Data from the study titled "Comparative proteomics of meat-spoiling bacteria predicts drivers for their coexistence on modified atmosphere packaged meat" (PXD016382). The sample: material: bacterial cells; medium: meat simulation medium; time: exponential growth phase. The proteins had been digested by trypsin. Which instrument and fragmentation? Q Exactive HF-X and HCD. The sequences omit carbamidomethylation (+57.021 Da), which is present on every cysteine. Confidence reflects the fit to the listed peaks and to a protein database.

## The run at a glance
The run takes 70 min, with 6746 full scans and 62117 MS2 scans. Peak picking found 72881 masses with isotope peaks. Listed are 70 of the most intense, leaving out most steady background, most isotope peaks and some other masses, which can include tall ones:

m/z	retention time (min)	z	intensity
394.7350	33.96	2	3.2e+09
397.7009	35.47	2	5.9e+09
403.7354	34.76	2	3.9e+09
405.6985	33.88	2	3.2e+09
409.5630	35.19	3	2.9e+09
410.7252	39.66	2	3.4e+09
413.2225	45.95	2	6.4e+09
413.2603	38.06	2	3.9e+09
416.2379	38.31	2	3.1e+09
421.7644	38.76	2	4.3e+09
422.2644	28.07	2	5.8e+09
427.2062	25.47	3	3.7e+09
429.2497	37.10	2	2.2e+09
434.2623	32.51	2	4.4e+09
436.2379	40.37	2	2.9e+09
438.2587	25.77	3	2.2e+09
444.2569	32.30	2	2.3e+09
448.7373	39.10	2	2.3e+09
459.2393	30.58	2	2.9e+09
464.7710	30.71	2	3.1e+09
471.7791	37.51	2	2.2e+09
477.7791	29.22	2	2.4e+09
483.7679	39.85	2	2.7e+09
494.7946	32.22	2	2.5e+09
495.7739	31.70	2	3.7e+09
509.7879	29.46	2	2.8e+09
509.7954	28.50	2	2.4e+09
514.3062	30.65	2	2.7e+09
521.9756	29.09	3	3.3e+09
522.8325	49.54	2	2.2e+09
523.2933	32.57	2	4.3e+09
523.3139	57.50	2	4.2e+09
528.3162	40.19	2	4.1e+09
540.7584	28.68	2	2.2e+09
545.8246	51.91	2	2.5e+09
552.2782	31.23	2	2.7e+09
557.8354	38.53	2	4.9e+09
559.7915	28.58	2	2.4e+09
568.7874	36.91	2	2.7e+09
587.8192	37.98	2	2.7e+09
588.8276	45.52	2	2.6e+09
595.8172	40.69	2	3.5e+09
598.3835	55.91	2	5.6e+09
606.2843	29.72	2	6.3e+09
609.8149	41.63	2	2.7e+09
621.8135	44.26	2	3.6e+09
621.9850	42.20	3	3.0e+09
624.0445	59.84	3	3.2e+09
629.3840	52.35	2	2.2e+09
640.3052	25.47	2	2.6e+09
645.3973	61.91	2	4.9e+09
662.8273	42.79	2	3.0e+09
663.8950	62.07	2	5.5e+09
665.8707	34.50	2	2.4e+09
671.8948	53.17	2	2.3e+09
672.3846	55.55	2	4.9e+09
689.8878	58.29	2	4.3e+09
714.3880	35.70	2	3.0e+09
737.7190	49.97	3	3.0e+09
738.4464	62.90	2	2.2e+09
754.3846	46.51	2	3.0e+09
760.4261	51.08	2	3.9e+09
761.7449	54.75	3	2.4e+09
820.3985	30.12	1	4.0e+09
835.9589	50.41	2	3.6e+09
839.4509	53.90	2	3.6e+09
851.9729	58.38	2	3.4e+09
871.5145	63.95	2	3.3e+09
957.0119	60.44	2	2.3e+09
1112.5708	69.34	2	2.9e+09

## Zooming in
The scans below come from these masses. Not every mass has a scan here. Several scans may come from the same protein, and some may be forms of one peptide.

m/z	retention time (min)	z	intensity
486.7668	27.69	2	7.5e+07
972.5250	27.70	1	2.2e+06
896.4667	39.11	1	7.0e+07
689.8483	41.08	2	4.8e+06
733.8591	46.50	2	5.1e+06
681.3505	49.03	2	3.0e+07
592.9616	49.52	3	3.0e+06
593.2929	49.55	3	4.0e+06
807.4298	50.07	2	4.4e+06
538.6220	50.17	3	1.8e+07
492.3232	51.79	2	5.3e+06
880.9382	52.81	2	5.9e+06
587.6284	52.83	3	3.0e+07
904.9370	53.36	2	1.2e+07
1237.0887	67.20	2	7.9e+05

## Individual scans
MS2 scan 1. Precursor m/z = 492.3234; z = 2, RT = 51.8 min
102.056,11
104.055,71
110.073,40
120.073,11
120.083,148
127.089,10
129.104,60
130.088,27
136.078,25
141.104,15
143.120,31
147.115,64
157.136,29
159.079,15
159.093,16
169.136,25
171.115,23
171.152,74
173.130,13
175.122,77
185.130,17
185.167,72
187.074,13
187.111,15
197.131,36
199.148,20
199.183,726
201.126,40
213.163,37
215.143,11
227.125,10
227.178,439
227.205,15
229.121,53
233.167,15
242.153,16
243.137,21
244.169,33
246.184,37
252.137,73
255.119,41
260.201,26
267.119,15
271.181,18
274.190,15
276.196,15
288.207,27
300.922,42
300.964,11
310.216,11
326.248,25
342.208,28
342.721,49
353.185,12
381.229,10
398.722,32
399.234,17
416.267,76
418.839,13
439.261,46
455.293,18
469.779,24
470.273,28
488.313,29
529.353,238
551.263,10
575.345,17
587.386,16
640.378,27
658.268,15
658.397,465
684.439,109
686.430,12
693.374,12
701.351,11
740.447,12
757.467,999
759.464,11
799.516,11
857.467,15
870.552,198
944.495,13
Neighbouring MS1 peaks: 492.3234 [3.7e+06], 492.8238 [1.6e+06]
Best hit: ILVEIQIR
Match confidence: almost certain
From: GTP pyrophosphokinase family protein (MX635_13590, A0AAW8RCP6)
Peak annotations: 175.122 = y1 | 288.207 = y2 | 416.267 = y3 | 529.353 = y4 | 658.397 = y5 | 757.467 = y6 | 870.552 = y7 | 227.178 = b2 | 326.248 = b3 | 455.293 = b4 | 271.181 = y2-NH3 | 740.447 = y6-NH3 | 199.183 = a2 | 185.167 = internal-LV-CO | 201.126 = internal-VE-CO | 213.163 = internal-LV | 215.143 = internal-EI-CO | 229.121 = internal-VE | 242.153 = internal-IQ | 243.137 = internal-EI | 342.208 = internal-LVE | 102.056 = imm E

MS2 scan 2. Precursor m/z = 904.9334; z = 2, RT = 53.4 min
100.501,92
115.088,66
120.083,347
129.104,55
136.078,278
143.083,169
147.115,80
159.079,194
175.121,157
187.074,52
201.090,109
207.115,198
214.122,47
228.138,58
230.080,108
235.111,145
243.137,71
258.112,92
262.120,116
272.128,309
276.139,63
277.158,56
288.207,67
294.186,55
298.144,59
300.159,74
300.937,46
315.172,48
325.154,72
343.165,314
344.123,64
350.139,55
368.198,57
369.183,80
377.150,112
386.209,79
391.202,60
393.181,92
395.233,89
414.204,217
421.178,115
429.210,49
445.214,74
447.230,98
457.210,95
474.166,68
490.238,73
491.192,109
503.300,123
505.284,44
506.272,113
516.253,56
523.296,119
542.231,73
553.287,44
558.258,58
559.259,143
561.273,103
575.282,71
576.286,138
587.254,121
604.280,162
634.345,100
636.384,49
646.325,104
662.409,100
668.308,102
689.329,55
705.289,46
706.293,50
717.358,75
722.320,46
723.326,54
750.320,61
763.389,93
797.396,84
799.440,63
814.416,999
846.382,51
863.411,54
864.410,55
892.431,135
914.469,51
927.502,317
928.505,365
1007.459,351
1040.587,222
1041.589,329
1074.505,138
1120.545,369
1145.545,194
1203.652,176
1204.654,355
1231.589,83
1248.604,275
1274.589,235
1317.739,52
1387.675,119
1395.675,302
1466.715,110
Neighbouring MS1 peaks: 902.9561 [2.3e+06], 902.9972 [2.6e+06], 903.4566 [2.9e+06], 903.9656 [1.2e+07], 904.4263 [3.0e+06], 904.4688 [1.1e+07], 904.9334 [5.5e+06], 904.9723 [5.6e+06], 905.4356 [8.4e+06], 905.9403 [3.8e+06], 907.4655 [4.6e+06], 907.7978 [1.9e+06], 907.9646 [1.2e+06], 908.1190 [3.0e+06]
Best hit: AAEAAFQLDEEMSQIR
Match confidence: highly likely
From: GTP pyrophosphokinase family protein (MX635_13590, A0AAW8RCP6)
Peak annotations: 175.121 = y1 | 288.207 = y2 | 503.300 = y4 | 634.345 = y5 | 763.389 = y6 | 892.431 = y7 | 1007.459 = y8 | 1120.545 = y9 | 1248.604 = y10 | 1395.675 = y11 | 1466.715 = y12 | 143.083 = b2 | 272.128 = b3 | 343.165 = b4 | 414.204 = b5 | 561.273 = b6 | 689.329 = b7 | 1231.589 = y10-NH3 | 325.154 = b4-H2O | 115.088 = a2 | 315.172 = a4 | 386.209 = a5 | 120.083 = imm F
Probably co-isolated: FNDNLYLLPAAQNADK (2+), giving 147.115 = y1 | 262.120 = b2 | 377.150 = b3 | 491.192 = b4 | 575.282 = y5 | 604.280 = b5 | 646.325 = y6 | 717.358 = y7 | 814.416 = y8 | 927.502 = y9 | 1040.587 = y10 | 1203.652 = y11

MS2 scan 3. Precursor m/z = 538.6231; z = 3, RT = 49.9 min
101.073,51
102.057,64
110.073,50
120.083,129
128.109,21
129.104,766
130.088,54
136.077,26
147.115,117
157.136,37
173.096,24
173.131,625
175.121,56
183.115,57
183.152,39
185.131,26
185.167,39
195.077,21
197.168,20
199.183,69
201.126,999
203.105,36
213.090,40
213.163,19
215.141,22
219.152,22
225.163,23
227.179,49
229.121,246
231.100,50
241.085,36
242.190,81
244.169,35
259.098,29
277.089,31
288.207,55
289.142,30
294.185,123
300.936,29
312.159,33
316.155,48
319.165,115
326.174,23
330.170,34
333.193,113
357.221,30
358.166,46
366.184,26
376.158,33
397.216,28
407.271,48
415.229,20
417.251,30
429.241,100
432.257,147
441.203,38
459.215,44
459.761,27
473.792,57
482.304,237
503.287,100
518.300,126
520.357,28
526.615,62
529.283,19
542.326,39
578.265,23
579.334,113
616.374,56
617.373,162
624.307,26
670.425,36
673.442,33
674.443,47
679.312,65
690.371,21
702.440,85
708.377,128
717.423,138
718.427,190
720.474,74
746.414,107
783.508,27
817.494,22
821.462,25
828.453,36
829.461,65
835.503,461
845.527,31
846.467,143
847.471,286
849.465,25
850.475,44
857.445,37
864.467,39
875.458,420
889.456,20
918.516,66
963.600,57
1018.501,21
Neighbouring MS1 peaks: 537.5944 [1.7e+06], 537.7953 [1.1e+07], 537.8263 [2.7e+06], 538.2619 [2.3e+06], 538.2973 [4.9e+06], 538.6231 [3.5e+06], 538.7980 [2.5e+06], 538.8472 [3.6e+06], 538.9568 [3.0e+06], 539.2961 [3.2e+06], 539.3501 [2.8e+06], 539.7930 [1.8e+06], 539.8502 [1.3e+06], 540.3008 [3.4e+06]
Best hit: QESLHTPIEFVTGR
Match confidence: highly likely
From: GTP pyrophosphokinase family protein (MX635_13590, A0AAW8RCP6)
Peak annotations: 175.121 = y1 | 333.193 = y3 | 579.334 = y5 | 708.377 = y6 | 821.462 = y7 | 918.516 = y8 | 459.761 = y8²⁺ | 690.371 = y6-H2O | 241.085 = b2-NH3 | 441.203 = b4-NH3 | 578.265 = b5-NH3 | 289.142 = b5-H2O²⁺ | 679.312 = b6-NH3 | 889.456 = b8-NH3 | 1018.501 = b9-NH3 | 101.073 = a1 | 102.057 = imm E | 110.073 = imm H | 120.083 = imm F
Probably co-isolated: DLETLALGDK (2+), giving 147.115 = y1 | 229.121 = b2 | 319.165 = y3 | 358.166 = b3 | 459.215 = b4 | 503.287 = y5 | 616.374 = y6 | 717.423 = y7 | 846.467 = y8

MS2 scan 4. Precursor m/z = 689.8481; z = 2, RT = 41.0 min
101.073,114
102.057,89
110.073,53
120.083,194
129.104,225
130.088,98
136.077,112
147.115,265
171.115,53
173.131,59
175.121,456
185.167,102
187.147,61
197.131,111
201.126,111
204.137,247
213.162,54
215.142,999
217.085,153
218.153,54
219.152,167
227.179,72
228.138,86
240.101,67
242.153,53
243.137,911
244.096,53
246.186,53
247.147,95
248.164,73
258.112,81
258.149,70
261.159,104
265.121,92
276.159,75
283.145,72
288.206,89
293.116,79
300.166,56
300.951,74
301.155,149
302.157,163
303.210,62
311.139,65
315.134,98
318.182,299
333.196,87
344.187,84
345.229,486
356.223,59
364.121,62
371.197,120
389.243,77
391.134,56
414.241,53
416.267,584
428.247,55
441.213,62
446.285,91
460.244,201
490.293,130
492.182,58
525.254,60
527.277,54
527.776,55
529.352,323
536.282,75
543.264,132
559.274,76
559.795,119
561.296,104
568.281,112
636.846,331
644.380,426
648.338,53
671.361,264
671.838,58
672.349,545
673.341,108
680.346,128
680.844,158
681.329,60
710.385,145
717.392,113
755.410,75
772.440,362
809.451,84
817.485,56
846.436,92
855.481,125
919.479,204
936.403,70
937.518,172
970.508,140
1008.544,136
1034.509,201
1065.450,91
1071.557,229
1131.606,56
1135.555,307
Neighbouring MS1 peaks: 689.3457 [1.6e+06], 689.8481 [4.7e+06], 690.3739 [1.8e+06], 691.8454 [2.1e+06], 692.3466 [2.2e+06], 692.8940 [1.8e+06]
Best hit: LETDM(+15.99)QDIAGLR picked at isotope +1
Match confidence: almost certain
From: GTP pyrophosphokinase family protein (MX635_13590, A0AAW8RCP6)
Peak annotations: 175.121 = y1 | 288.206 = y2 | 345.229 = y3 | 416.267 = y4 | 529.352 = y5 | 644.380 = y6 | 772.440 = y7 | 919.479 = y8 | 460.244 = y8²⁺ | 1034.509 = y9 | 1135.555 = y10 | 568.281 = y10²⁺ | 243.137 = b2 | 344.187 = b3 | 755.410 = y7-NH3 | 855.481 = y8-CH4SO | 970.508 = y9-CH4SO | 1071.557 = y10-CH4SO | 536.282 = y10-CH4SO²⁺ | 559.274 = y10-H2O²⁺ | 215.142 = a2 | 680.346 = parent-H2O²⁺ | 171.115 = internal-GL | 217.085 = internal-TD | 242.153 = internal-IAG | 244.096 = internal-QD | 364.121 = internal-TDM(+15.99) | 391.134 = internal-DM(+15.99)Q | 492.182 = internal-TDM(+15.99)Q | 101.073 = imm Q | 102.057 = imm E | 680.844 = parent-H2O²⁺ M+1

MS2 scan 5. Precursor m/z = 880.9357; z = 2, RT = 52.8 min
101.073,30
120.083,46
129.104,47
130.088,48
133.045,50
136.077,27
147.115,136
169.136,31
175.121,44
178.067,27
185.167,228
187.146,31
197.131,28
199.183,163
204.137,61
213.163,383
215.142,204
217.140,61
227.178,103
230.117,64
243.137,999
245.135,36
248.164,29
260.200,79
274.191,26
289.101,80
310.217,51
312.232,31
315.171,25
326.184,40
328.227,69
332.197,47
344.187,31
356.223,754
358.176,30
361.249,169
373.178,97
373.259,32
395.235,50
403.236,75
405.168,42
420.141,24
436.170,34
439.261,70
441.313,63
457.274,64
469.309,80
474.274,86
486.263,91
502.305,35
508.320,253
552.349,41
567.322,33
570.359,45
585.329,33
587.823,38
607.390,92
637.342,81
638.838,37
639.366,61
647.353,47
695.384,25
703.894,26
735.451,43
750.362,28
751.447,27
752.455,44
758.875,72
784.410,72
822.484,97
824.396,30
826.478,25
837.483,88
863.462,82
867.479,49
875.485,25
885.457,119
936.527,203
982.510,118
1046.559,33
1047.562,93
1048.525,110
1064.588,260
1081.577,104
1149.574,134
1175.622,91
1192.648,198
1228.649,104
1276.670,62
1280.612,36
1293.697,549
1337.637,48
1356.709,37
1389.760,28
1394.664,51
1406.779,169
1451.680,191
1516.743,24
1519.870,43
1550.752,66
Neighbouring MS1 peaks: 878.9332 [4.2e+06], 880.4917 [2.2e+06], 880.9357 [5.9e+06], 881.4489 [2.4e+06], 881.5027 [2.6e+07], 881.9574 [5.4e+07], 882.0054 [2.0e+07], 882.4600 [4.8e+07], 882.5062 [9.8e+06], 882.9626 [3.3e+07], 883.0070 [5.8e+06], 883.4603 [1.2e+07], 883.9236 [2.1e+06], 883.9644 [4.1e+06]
Best hit: IMCQFVDDIHEVVR
Match confidence: almost certain
From: GTP pyrophosphokinase family protein (MX635_13590, A0AAW8RCP6)
Peak annotations: 175.121 = y1 | 274.191 = y2 | 373.259 = y3 | 502.305 = y4 | 639.366 = y5 | 752.455 = y6 | 867.479 = y7 | 982.510 = y8 | 1081.577 = y9 | 1228.649 = y10 | 1356.709 = y11 | 1516.743 = y12 | 758.875 = y12²⁺ | 824.396 = y13²⁺ | 245.135 = b2 | 405.168 = b3 | 750.362 = y12-NH3²⁺ | 217.140 = a2 | 101.073 = imm Q | 120.083 = imm F | 133.045 = imm C(cam)
Probably co-isolated: IEIITQQNSQVFTIK (2+), giving 147.115 = y1 | 243.137 = b2 | 260.200 = y2 | 356.223 = b3 | 361.249 = y3 | 469.309 = b4 | 508.320 = y4 | 570.359 = b5 | 607.390 = y5 | 735.451 = y6 | 822.484 = y7 | 826.478 = b7 | 936.527 = y8 | 1064.588 = y9 | 1192.648 = y10 | 1293.697 = y11 | 1406.779 = y12 | 1519.870 = y13

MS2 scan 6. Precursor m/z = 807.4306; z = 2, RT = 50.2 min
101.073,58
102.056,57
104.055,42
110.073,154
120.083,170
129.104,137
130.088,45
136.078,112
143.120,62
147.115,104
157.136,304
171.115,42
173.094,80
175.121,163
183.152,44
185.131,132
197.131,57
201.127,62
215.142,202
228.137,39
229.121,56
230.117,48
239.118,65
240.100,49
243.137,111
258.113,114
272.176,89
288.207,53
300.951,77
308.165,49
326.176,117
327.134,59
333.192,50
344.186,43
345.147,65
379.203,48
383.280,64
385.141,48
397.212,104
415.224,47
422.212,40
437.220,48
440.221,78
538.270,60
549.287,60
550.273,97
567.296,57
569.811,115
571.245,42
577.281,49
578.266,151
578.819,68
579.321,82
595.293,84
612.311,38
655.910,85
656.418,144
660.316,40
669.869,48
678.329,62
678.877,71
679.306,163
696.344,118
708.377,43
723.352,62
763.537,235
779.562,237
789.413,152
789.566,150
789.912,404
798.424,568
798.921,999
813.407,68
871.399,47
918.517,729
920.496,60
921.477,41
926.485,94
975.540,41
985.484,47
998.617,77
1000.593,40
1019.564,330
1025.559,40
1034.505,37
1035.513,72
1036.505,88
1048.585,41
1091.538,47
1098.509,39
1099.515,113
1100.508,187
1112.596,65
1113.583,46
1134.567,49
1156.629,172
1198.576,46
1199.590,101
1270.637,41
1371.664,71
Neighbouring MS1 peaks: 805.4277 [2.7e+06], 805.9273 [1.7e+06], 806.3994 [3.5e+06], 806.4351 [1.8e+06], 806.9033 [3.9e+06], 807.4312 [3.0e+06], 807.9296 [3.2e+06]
Same neutral mass as scan 3, in a different charge state and at about the same time. Recurring here: that scan's y1, y3, y6 and y8.
Best hit: QESLHTPIEFVTGR
Match confidence: almost certain
From: GTP pyrophosphokinase family protein (MX635_13590, A0AAW8RCP6)
Peak annotations: 175.121 = y1 | 333.192 = y3 | 708.377 = y6 | 918.517 = y8 | 1019.564 = y9 | 1156.629 = y10 | 578.819 = y10²⁺ | 678.877 = y12²⁺ | 258.113 = b2 | 345.147 = b3 | 595.293 = b5 | 696.344 = b6 | 1035.513 = b9 | 569.811 = y10-H2O²⁺ | 669.869 = y12-H2O²⁺ | 240.100 = b2-H2O | 327.134 = b3-H2O | 440.221 = b4-H2O | 577.281 = b5-H2O | 578.266 = b5-NH3 | 678.329 = b6-H2O | 679.306 = b6-NH3 | 101.073 = a1 | 230.117 = a2 | 567.296 = a5 | 798.424 = parent-H2O²⁺ | 798.921 = parent-NH3²⁺ | 102.056 = imm E | 110.073 = imm H | 120.083 = imm F | 579.321 = y10²⁺ M+1
Probably co-isolated: EITAVDLM(+15.99)NATFDR (2+), giving 243.137 = b2 | 344.186 = b3 | 415.224 = b4 | 437.220 = y3 | 538.270 = y4 | 723.352 = y6 | 1098.509 = y9

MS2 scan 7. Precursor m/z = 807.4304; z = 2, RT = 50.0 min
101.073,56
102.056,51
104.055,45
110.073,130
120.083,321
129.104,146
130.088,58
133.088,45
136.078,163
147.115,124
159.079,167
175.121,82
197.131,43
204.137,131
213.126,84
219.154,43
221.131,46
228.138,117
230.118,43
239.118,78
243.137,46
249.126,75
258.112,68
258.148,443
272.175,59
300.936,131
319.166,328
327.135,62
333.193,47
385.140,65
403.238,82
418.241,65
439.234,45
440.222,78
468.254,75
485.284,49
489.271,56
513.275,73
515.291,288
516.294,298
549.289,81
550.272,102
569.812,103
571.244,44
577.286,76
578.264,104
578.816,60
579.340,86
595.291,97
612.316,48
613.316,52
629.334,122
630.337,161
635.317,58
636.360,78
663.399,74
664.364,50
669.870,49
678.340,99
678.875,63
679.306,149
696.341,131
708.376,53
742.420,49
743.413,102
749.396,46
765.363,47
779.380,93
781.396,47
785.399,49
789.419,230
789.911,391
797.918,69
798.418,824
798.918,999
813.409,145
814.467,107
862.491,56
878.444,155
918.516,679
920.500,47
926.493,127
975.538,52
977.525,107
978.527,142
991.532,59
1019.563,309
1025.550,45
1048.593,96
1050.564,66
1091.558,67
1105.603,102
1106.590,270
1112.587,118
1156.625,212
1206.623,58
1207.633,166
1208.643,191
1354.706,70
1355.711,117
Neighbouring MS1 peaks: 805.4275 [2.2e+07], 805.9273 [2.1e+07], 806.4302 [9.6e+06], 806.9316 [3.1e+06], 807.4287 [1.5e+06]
Same precursor as scan 6 and at about the same time. Recurring here: scan 6's y1, y3, y6, y8, y9, y10, y10²⁺ and y12²⁺.
Best hit: QESLHTPIEFVTGR
Match confidence: almost certain
From: GTP pyrophosphokinase family protein (MX635_13590, A0AAW8RCP6)
Peak annotations: 175.121 = y1 | 333.193 = y3 | 708.376 = y6 | 918.516 = y8 | 1019.563 = y9 | 1156.625 = y10 | 578.816 = y10²⁺ | 678.875 = y12²⁺ | 258.112 = b2 | 595.291 = b5 | 696.341 = b6 | 569.812 = y10-H2O²⁺ | 669.870 = y12-H2O²⁺ | 327.135 = b3-H2O | 440.222 = b4-H2O | 577.286 = b5-H2O | 578.264 = b5-NH3 | 101.073 = a1 | 230.118 = a2 | 798.418 = parent-H2O²⁺ | 798.918 = parent-NH3²⁺ | 258.148 = internal-VTG | 439.234 = internal-SLHT | 102.056 = imm E | 110.073 = imm H | 120.083 = imm F

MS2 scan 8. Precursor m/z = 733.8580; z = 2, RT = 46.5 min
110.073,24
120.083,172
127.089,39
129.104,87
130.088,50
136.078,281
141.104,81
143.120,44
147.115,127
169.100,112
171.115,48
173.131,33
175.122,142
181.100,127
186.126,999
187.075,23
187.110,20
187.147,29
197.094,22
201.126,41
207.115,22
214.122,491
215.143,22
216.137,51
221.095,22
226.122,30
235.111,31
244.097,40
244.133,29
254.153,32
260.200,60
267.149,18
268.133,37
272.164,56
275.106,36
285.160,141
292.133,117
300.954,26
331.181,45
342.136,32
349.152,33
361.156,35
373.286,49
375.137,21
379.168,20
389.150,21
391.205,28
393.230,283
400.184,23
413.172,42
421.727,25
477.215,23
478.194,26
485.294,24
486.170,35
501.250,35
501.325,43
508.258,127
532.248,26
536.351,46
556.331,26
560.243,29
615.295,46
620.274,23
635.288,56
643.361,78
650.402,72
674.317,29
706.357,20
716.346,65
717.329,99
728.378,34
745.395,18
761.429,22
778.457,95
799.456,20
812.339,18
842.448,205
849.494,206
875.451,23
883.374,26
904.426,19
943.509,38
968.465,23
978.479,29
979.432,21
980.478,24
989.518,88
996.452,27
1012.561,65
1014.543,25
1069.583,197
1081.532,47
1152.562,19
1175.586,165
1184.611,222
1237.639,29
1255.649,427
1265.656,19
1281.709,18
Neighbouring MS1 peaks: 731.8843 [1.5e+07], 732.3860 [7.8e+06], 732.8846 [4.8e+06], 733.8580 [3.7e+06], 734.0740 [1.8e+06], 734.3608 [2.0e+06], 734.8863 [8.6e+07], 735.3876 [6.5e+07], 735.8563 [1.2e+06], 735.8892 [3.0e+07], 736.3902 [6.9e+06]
Best hit: YQGEFPEDINVR
Match confidence: almost certain
From: GTP pyrophosphokinase family protein (MX635_13590, A0AAW8RCP6)
Peak annotations: 175.122 = y1 | 501.325 = y4 | 745.395 = y6 | 842.448 = y7 | 421.727 = y7²⁺ | 989.518 = y8 | 1175.586 = y10 | 292.133 = b2 | 349.152 = b3 | 478.194 = b4 | 275.106 = b2-NH3 | 120.083 = imm F | 136.078 = imm Y
Probably co-isolated: FGGGNILMKPAVAGSGVSAGGPVR (3+), giving 556.331 = y6 | 643.361 = y7 | 799.456 = y9 | 943.509 = y11 | 1014.543 = y12 | 1281.709 = y15

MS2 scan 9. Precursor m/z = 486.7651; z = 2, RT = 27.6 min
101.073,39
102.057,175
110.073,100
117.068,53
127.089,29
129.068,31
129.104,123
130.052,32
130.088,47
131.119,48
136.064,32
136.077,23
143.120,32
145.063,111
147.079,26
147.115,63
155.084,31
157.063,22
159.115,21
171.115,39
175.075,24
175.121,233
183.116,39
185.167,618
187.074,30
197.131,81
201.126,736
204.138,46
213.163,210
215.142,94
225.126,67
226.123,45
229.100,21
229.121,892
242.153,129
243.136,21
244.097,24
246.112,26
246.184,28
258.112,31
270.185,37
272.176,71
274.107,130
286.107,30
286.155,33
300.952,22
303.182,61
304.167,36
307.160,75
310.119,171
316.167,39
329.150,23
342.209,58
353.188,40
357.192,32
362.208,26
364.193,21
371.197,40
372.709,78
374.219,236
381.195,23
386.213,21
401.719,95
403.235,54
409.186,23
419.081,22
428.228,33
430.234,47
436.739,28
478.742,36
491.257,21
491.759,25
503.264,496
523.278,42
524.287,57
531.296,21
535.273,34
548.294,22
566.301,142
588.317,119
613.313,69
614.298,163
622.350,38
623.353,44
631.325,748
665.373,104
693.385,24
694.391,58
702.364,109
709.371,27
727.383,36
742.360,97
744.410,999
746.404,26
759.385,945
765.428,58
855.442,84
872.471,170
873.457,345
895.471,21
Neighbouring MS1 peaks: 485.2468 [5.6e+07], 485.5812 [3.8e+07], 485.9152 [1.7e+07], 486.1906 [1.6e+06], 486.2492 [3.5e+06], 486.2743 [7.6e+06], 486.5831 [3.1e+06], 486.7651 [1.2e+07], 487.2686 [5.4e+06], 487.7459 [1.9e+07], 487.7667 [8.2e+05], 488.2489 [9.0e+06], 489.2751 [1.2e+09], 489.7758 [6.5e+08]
Best hit: VEIQEAQR
Match confidence: almost certain
From: GTP pyrophosphokinase family protein (MX635_13590, A0AAW8RCP6)
Peak annotations: 175.121 = y1 | 303.182 = y2 | 374.219 = y3 | 503.264 = y4 | 631.325 = y5 | 316.167 = y5²⁺ | 744.410 = y6 | 372.709 = y6²⁺ | 873.457 = y7 | 229.121 = b2 | 342.209 = b3 | 286.155 = y2-NH3 | 357.192 = y3-NH3 | 613.313 = y5-H2O | 614.298 = y5-NH3 | 307.160 = y5-H2O²⁺ | 727.383 = y6-NH3 | 364.193 = y6-NH3²⁺ | 855.442 = y7-H2O | 428.228 = y7-H2O²⁺ | 201.126 = a2 | 215.142 = internal-EI-CO | 225.126 = internal-EI-H2O | 242.153 = internal-IQ | 243.136 = internal-EI | 258.112 = internal-QE | 329.150 = internal-QEA | 353.188 = internal-EIQ-H2O | 371.197 = internal-EIQ | 101.073 = imm Q | 102.057 = imm E
Probably co-isolated: VLGNGQVER (2+), giving 213.163 = b2 | 270.185 = b3 | 304.167 = y2 | 403.235 = y3 | 531.296 = y4 | 588.317 = y5 | 702.364 = y6 | 759.385 = y7 | 872.471 = y8

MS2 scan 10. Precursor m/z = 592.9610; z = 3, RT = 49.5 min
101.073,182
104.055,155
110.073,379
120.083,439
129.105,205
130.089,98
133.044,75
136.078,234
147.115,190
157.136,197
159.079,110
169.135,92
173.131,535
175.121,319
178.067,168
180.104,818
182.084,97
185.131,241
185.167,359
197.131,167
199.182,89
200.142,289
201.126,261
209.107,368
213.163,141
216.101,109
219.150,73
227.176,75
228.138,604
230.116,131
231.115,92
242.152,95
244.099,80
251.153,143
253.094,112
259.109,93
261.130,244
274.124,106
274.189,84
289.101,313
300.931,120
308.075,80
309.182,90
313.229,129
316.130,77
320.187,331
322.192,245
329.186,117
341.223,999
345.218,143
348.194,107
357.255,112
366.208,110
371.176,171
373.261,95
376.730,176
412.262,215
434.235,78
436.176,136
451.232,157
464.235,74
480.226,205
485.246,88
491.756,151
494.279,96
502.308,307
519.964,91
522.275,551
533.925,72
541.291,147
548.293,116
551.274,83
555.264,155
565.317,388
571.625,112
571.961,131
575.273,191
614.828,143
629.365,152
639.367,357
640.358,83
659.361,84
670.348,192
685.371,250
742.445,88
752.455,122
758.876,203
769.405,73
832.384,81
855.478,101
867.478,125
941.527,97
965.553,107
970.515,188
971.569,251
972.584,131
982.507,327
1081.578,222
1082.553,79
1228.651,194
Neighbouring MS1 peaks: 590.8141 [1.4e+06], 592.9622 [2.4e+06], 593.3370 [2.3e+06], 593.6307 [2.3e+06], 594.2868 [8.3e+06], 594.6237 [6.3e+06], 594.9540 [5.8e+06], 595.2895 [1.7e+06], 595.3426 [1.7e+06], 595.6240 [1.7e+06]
Relative to scan 5, this peptide measures about 16.00 Da heavier. Recurring here: that scan's y4, y5, y6, y7, y8, y9, y10 and y12²⁺. Shifted by that mass, divided by the ion's charge: scan 5's y13²⁺ to 832.384.
Best hit: IM(+15.99)CQFVDDIHEVVR
Match confidence: almost certain
From: GTP pyrophosphokinase family protein (MX635_13590, A0AAW8RCP6)
Peak annotations: 175.121 = y1 | 274.189 = y2 | 373.261 = y3 | 502.308 = y4 | 639.367 = y5 | 320.187 = y5²⁺ | 752.455 = y6 | 376.730 = y6²⁺ | 867.478 = y7 | 982.507 = y8 | 491.756 = y8²⁺ | 1081.578 = y9 | 541.291 = y9²⁺ | 1228.651 = y10 | 614.828 = y10²⁺ | 758.876 = y12²⁺ | 832.384 = y13²⁺ | 555.264 = y13³⁺ | 261.130 = b2 | 670.348 = y11-NH3²⁺ | 197.131 = b2-CH4SO | 571.625 = parent-CH4SO³⁺ | 101.073 = imm Q | 104.055 = imm M | 110.073 = imm H | 120.083 = imm F | 133.044 = imm C(cam) | 571.961 = parent-CH4SO³⁺ M+1

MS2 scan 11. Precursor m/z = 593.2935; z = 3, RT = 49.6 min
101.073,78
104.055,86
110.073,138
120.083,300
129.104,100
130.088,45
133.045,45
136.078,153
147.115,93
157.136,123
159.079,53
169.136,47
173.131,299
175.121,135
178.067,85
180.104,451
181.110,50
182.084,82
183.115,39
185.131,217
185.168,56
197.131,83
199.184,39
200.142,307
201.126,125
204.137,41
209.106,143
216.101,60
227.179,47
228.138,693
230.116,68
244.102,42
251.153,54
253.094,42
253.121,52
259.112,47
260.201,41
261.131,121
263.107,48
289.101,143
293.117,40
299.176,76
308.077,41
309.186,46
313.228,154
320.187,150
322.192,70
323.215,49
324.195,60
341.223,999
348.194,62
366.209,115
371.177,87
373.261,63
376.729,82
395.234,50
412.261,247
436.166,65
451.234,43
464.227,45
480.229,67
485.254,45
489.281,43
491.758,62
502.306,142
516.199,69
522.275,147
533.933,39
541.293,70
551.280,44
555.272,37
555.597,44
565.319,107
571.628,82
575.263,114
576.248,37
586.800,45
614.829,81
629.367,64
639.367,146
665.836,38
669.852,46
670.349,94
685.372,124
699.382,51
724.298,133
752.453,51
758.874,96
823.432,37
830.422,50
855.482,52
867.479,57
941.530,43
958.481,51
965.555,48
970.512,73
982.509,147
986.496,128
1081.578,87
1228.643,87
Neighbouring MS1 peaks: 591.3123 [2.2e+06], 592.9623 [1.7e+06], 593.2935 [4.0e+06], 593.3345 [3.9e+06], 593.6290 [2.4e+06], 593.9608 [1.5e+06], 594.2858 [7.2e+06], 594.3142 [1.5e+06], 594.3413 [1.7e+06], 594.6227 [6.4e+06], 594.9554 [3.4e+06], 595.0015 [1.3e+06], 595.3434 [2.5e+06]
Best hit: IM(+15.99)CQFVDDIHEVVR picked at isotope +1
Match confidence: almost certain
From: GTP pyrophosphokinase family protein (MX635_13590, A0AAW8RCP6)
Peak annotations: 175.121 = y1 | 373.261 = y3 | 502.306 = y4 | 639.367 = y5 | 320.187 = y5²⁺ | 752.453 = y6 | 376.729 = y6²⁺ | 867.479 = y7 | 982.509 = y8 | 491.758 = y8²⁺ | 1081.578 = y9 | 541.293 = y9²⁺ | 1228.643 = y10 | 614.829 = y10²⁺ | 758.874 = y12²⁺ | 261.131 = b2 | 669.852 = y11-H2O²⁺ | 670.349 = y11-NH3²⁺ | 197.131 = b2-CH4SO | 571.628 = parent-CH4SO³⁺ | 101.073 = imm Q | 104.055 = imm M | 110.073 = imm H | 120.083 = imm F | 133.045 = imm C(cam)

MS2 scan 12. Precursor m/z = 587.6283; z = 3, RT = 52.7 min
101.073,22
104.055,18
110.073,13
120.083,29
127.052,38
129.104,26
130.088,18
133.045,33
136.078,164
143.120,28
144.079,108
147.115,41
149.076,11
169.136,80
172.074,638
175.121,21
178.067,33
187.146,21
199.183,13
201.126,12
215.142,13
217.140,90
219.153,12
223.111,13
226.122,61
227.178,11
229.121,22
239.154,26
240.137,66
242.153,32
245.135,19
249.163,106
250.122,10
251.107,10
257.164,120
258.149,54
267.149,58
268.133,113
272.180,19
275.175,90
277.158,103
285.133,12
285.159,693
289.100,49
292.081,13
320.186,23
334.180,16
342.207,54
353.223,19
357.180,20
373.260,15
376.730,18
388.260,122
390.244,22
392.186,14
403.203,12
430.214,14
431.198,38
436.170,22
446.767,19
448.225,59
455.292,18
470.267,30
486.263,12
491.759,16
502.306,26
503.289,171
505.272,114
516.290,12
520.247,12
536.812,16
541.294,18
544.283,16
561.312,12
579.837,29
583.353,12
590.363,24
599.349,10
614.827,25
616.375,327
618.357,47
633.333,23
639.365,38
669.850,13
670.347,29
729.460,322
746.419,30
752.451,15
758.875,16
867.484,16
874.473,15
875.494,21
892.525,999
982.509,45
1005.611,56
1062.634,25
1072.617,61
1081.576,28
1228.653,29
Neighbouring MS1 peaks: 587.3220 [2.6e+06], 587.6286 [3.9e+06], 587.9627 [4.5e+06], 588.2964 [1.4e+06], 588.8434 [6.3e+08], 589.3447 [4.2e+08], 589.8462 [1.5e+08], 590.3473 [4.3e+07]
Same neutral mass as scan 5, at another charge and at about the same time. The peaks in common include that scan's y4, y5, y6, y7, y8, y9, y10 and y12²⁺.
Best hit: IMCQFVDDIHEVVR
Match confidence: highly likely
From: GTP pyrophosphokinase family protein (MX635_13590, A0AAW8RCP6)
Peak annotations: 175.121 = y1 | 373.260 = y3 | 502.306 = y4 | 639.365 = y5 | 320.186 = y5²⁺ | 752.451 = y6 | 376.730 = y6²⁺ | 867.484 = y7 | 982.509 = y8 | 491.759 = y8²⁺ | 1081.576 = y9 | 541.294 = y9²⁺ | 1228.653 = y10 | 614.827 = y10²⁺ | 758.875 = y12²⁺ | 245.135 = b2 | 257.164 = y2-NH3 | 669.850 = y11-H2O²⁺ | 670.347 = y11-NH3²⁺ | 217.140 = a2 | 101.073 = imm Q | 104.055 = imm M | 110.073 = imm H | 120.083 = imm F | 133.045 = imm C(cam)

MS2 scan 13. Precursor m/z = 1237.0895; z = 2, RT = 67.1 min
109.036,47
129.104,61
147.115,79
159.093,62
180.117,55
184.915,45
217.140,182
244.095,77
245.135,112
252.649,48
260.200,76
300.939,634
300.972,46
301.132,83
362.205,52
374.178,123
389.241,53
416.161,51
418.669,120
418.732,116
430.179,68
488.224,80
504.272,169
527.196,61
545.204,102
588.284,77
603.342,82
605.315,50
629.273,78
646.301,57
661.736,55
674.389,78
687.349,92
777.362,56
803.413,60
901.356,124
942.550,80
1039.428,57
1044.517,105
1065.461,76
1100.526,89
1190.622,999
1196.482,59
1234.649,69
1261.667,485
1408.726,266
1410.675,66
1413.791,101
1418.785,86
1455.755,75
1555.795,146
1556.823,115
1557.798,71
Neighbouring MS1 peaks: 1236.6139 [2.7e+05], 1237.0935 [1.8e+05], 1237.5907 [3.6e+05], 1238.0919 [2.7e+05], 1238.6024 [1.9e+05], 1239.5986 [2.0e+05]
Best hit: MIENWDEFFAPYQQAVDELK
Match confidence: almost certain
From: GTP pyrophosphokinase family protein (MX635_13590, A0AAW8RCP6)
Peak annotations: 147.115 = y1 | 260.200 = y2 | 389.241 = y3 | 504.272 = y4 | 603.342 = y5 | 1190.622 = y10 | 1261.667 = y11 | 1408.726 = y12 | 1555.795 = y13 | 245.135 = b2 | 374.178 = b3 | 488.224 = b4 | 129.104 = y1-H2O | 901.356 = b7-NH3 | 217.140 = a2 | 244.095 = internal-EN | 301.132 = internal-NW | 416.161 = internal-NWD | 430.179 = internal-ENW | 545.204 = internal-ENWD | 588.284 = internal-PYQQA | 687.349 = internal-PYQQAV | 159.093 = imm W

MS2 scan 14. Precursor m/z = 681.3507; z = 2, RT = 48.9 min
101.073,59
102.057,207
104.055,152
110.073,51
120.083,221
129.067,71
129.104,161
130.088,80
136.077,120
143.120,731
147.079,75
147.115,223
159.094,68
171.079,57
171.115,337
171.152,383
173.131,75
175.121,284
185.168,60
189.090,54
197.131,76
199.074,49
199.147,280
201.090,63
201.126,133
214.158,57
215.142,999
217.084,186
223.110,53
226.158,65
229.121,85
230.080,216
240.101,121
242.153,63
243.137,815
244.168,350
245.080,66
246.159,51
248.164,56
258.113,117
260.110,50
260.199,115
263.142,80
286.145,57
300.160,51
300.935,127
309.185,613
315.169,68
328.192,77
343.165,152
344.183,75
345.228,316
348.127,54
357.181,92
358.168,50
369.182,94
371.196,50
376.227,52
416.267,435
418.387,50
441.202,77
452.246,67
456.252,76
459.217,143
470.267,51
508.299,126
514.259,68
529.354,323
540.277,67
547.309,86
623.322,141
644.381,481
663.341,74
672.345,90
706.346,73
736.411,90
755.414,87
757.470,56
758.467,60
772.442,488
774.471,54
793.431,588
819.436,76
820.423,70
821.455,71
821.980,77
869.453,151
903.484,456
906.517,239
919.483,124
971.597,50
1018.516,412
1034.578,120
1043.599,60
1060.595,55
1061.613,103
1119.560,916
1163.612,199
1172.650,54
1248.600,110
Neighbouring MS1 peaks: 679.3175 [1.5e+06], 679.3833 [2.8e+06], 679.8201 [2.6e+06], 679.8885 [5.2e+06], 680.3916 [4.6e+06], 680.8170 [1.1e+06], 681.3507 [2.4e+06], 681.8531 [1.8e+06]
Best hit: LETDMQDIAGLR
Match confidence: almost certain
From: GTP pyrophosphokinase family protein (MX635_13590, A0AAW8RCP6)
Peak annotations: 175.121 = y1 | 345.228 = y3 | 416.267 = y4 | 529.354 = y5 | 644.381 = y6 | 772.442 = y7 | 903.484 = y8 | 452.246 = y8²⁺ | 1018.516 = y9 | 1119.560 = y10 | 1248.600 = y11 | 243.137 = b2 | 344.183 = b3 | 459.217 = b4 | 755.414 = y7-NH3 | 441.202 = b4-H2O | 215.142 = a2 | 672.345 = parent-H2O²⁺ | 129.067 = internal-AG | 143.120 = internal-GL-CO | 171.115 = internal-GL | 189.090 = internal-TD-CO | 199.074 = internal-TD-H2O | 201.126 = internal-DI-CO | 217.084 = internal-TD | 229.121 = internal-DI | 242.153 = internal-IAG | 260.110 = internal-MQ | 300.160 = internal-DIA | 348.127 = internal-TDM | 357.181 = internal-QDI | 101.073 = imm Q | 102.057 = imm E | 104.055 = imm M

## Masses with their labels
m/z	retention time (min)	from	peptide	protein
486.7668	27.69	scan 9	VEIQEAQR	GTP pyrophosphokinase family protein (A0AAW8RCP6)
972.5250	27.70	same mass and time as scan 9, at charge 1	VEIQEAQR	GTP pyrophosphokinase family protein (A0AAW8RCP6)
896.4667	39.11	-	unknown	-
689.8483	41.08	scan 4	LETDM(+15.99)QDIAGLR picked at isotope +1	GTP pyrophosphokinase family protein (A0AAW8RCP6)
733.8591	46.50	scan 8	YQGEFPEDINVR	GTP pyrophosphokinase family protein (A0AAW8RCP6)
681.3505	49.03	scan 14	LETDMQDIAGLR	GTP pyrophosphokinase family protein (A0AAW8RCP6)
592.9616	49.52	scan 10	IM(+15.99)CQFVDDIHEVVR	GTP pyrophosphokinase family protein (A0AAW8RCP6)
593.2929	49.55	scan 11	IM(+15.99)CQFVDDIHEVVR picked at isotope +1	GTP pyrophosphokinase family protein (A0AAW8RCP6)
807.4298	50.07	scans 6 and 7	QESLHTPIEFVTGR	GTP pyrophosphokinase family protein (A0AAW8RCP6)
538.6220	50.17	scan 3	QESLHTPIEFVTGR	GTP pyrophosphokinase family protein (A0AAW8RCP6)
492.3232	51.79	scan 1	ILVEIQIR	GTP pyrophosphokinase family protein (A0AAW8RCP6)
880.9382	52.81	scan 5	IMCQFVDDIHEVVR	GTP pyrophosphokinase family protein (A0AAW8RCP6)
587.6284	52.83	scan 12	IMCQFVDDIHEVVR	GTP pyrophosphokinase family protein (A0AAW8RCP6)
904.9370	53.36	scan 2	AAEAAFQLDEEMSQIR	GTP pyrophosphokinase family protein (A0AAW8RCP6)
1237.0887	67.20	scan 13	MIENWDEFFAPYQQAVDELK	GTP pyrophosphokinase family protein (A0AAW8RCP6)

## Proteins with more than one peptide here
- Scans 1, 2, 3, 4, 5, 6, 7, 8, 9, 10, 11, 12, 13 and 14: 8 peptides of GTP pyrophosphokinase family protein (MX635_13590, A0AAW8RCP6). These scans cover residues 1-20, 32-45, 66-91, 136-143, 161-172 and 176-199 of its 214 residues.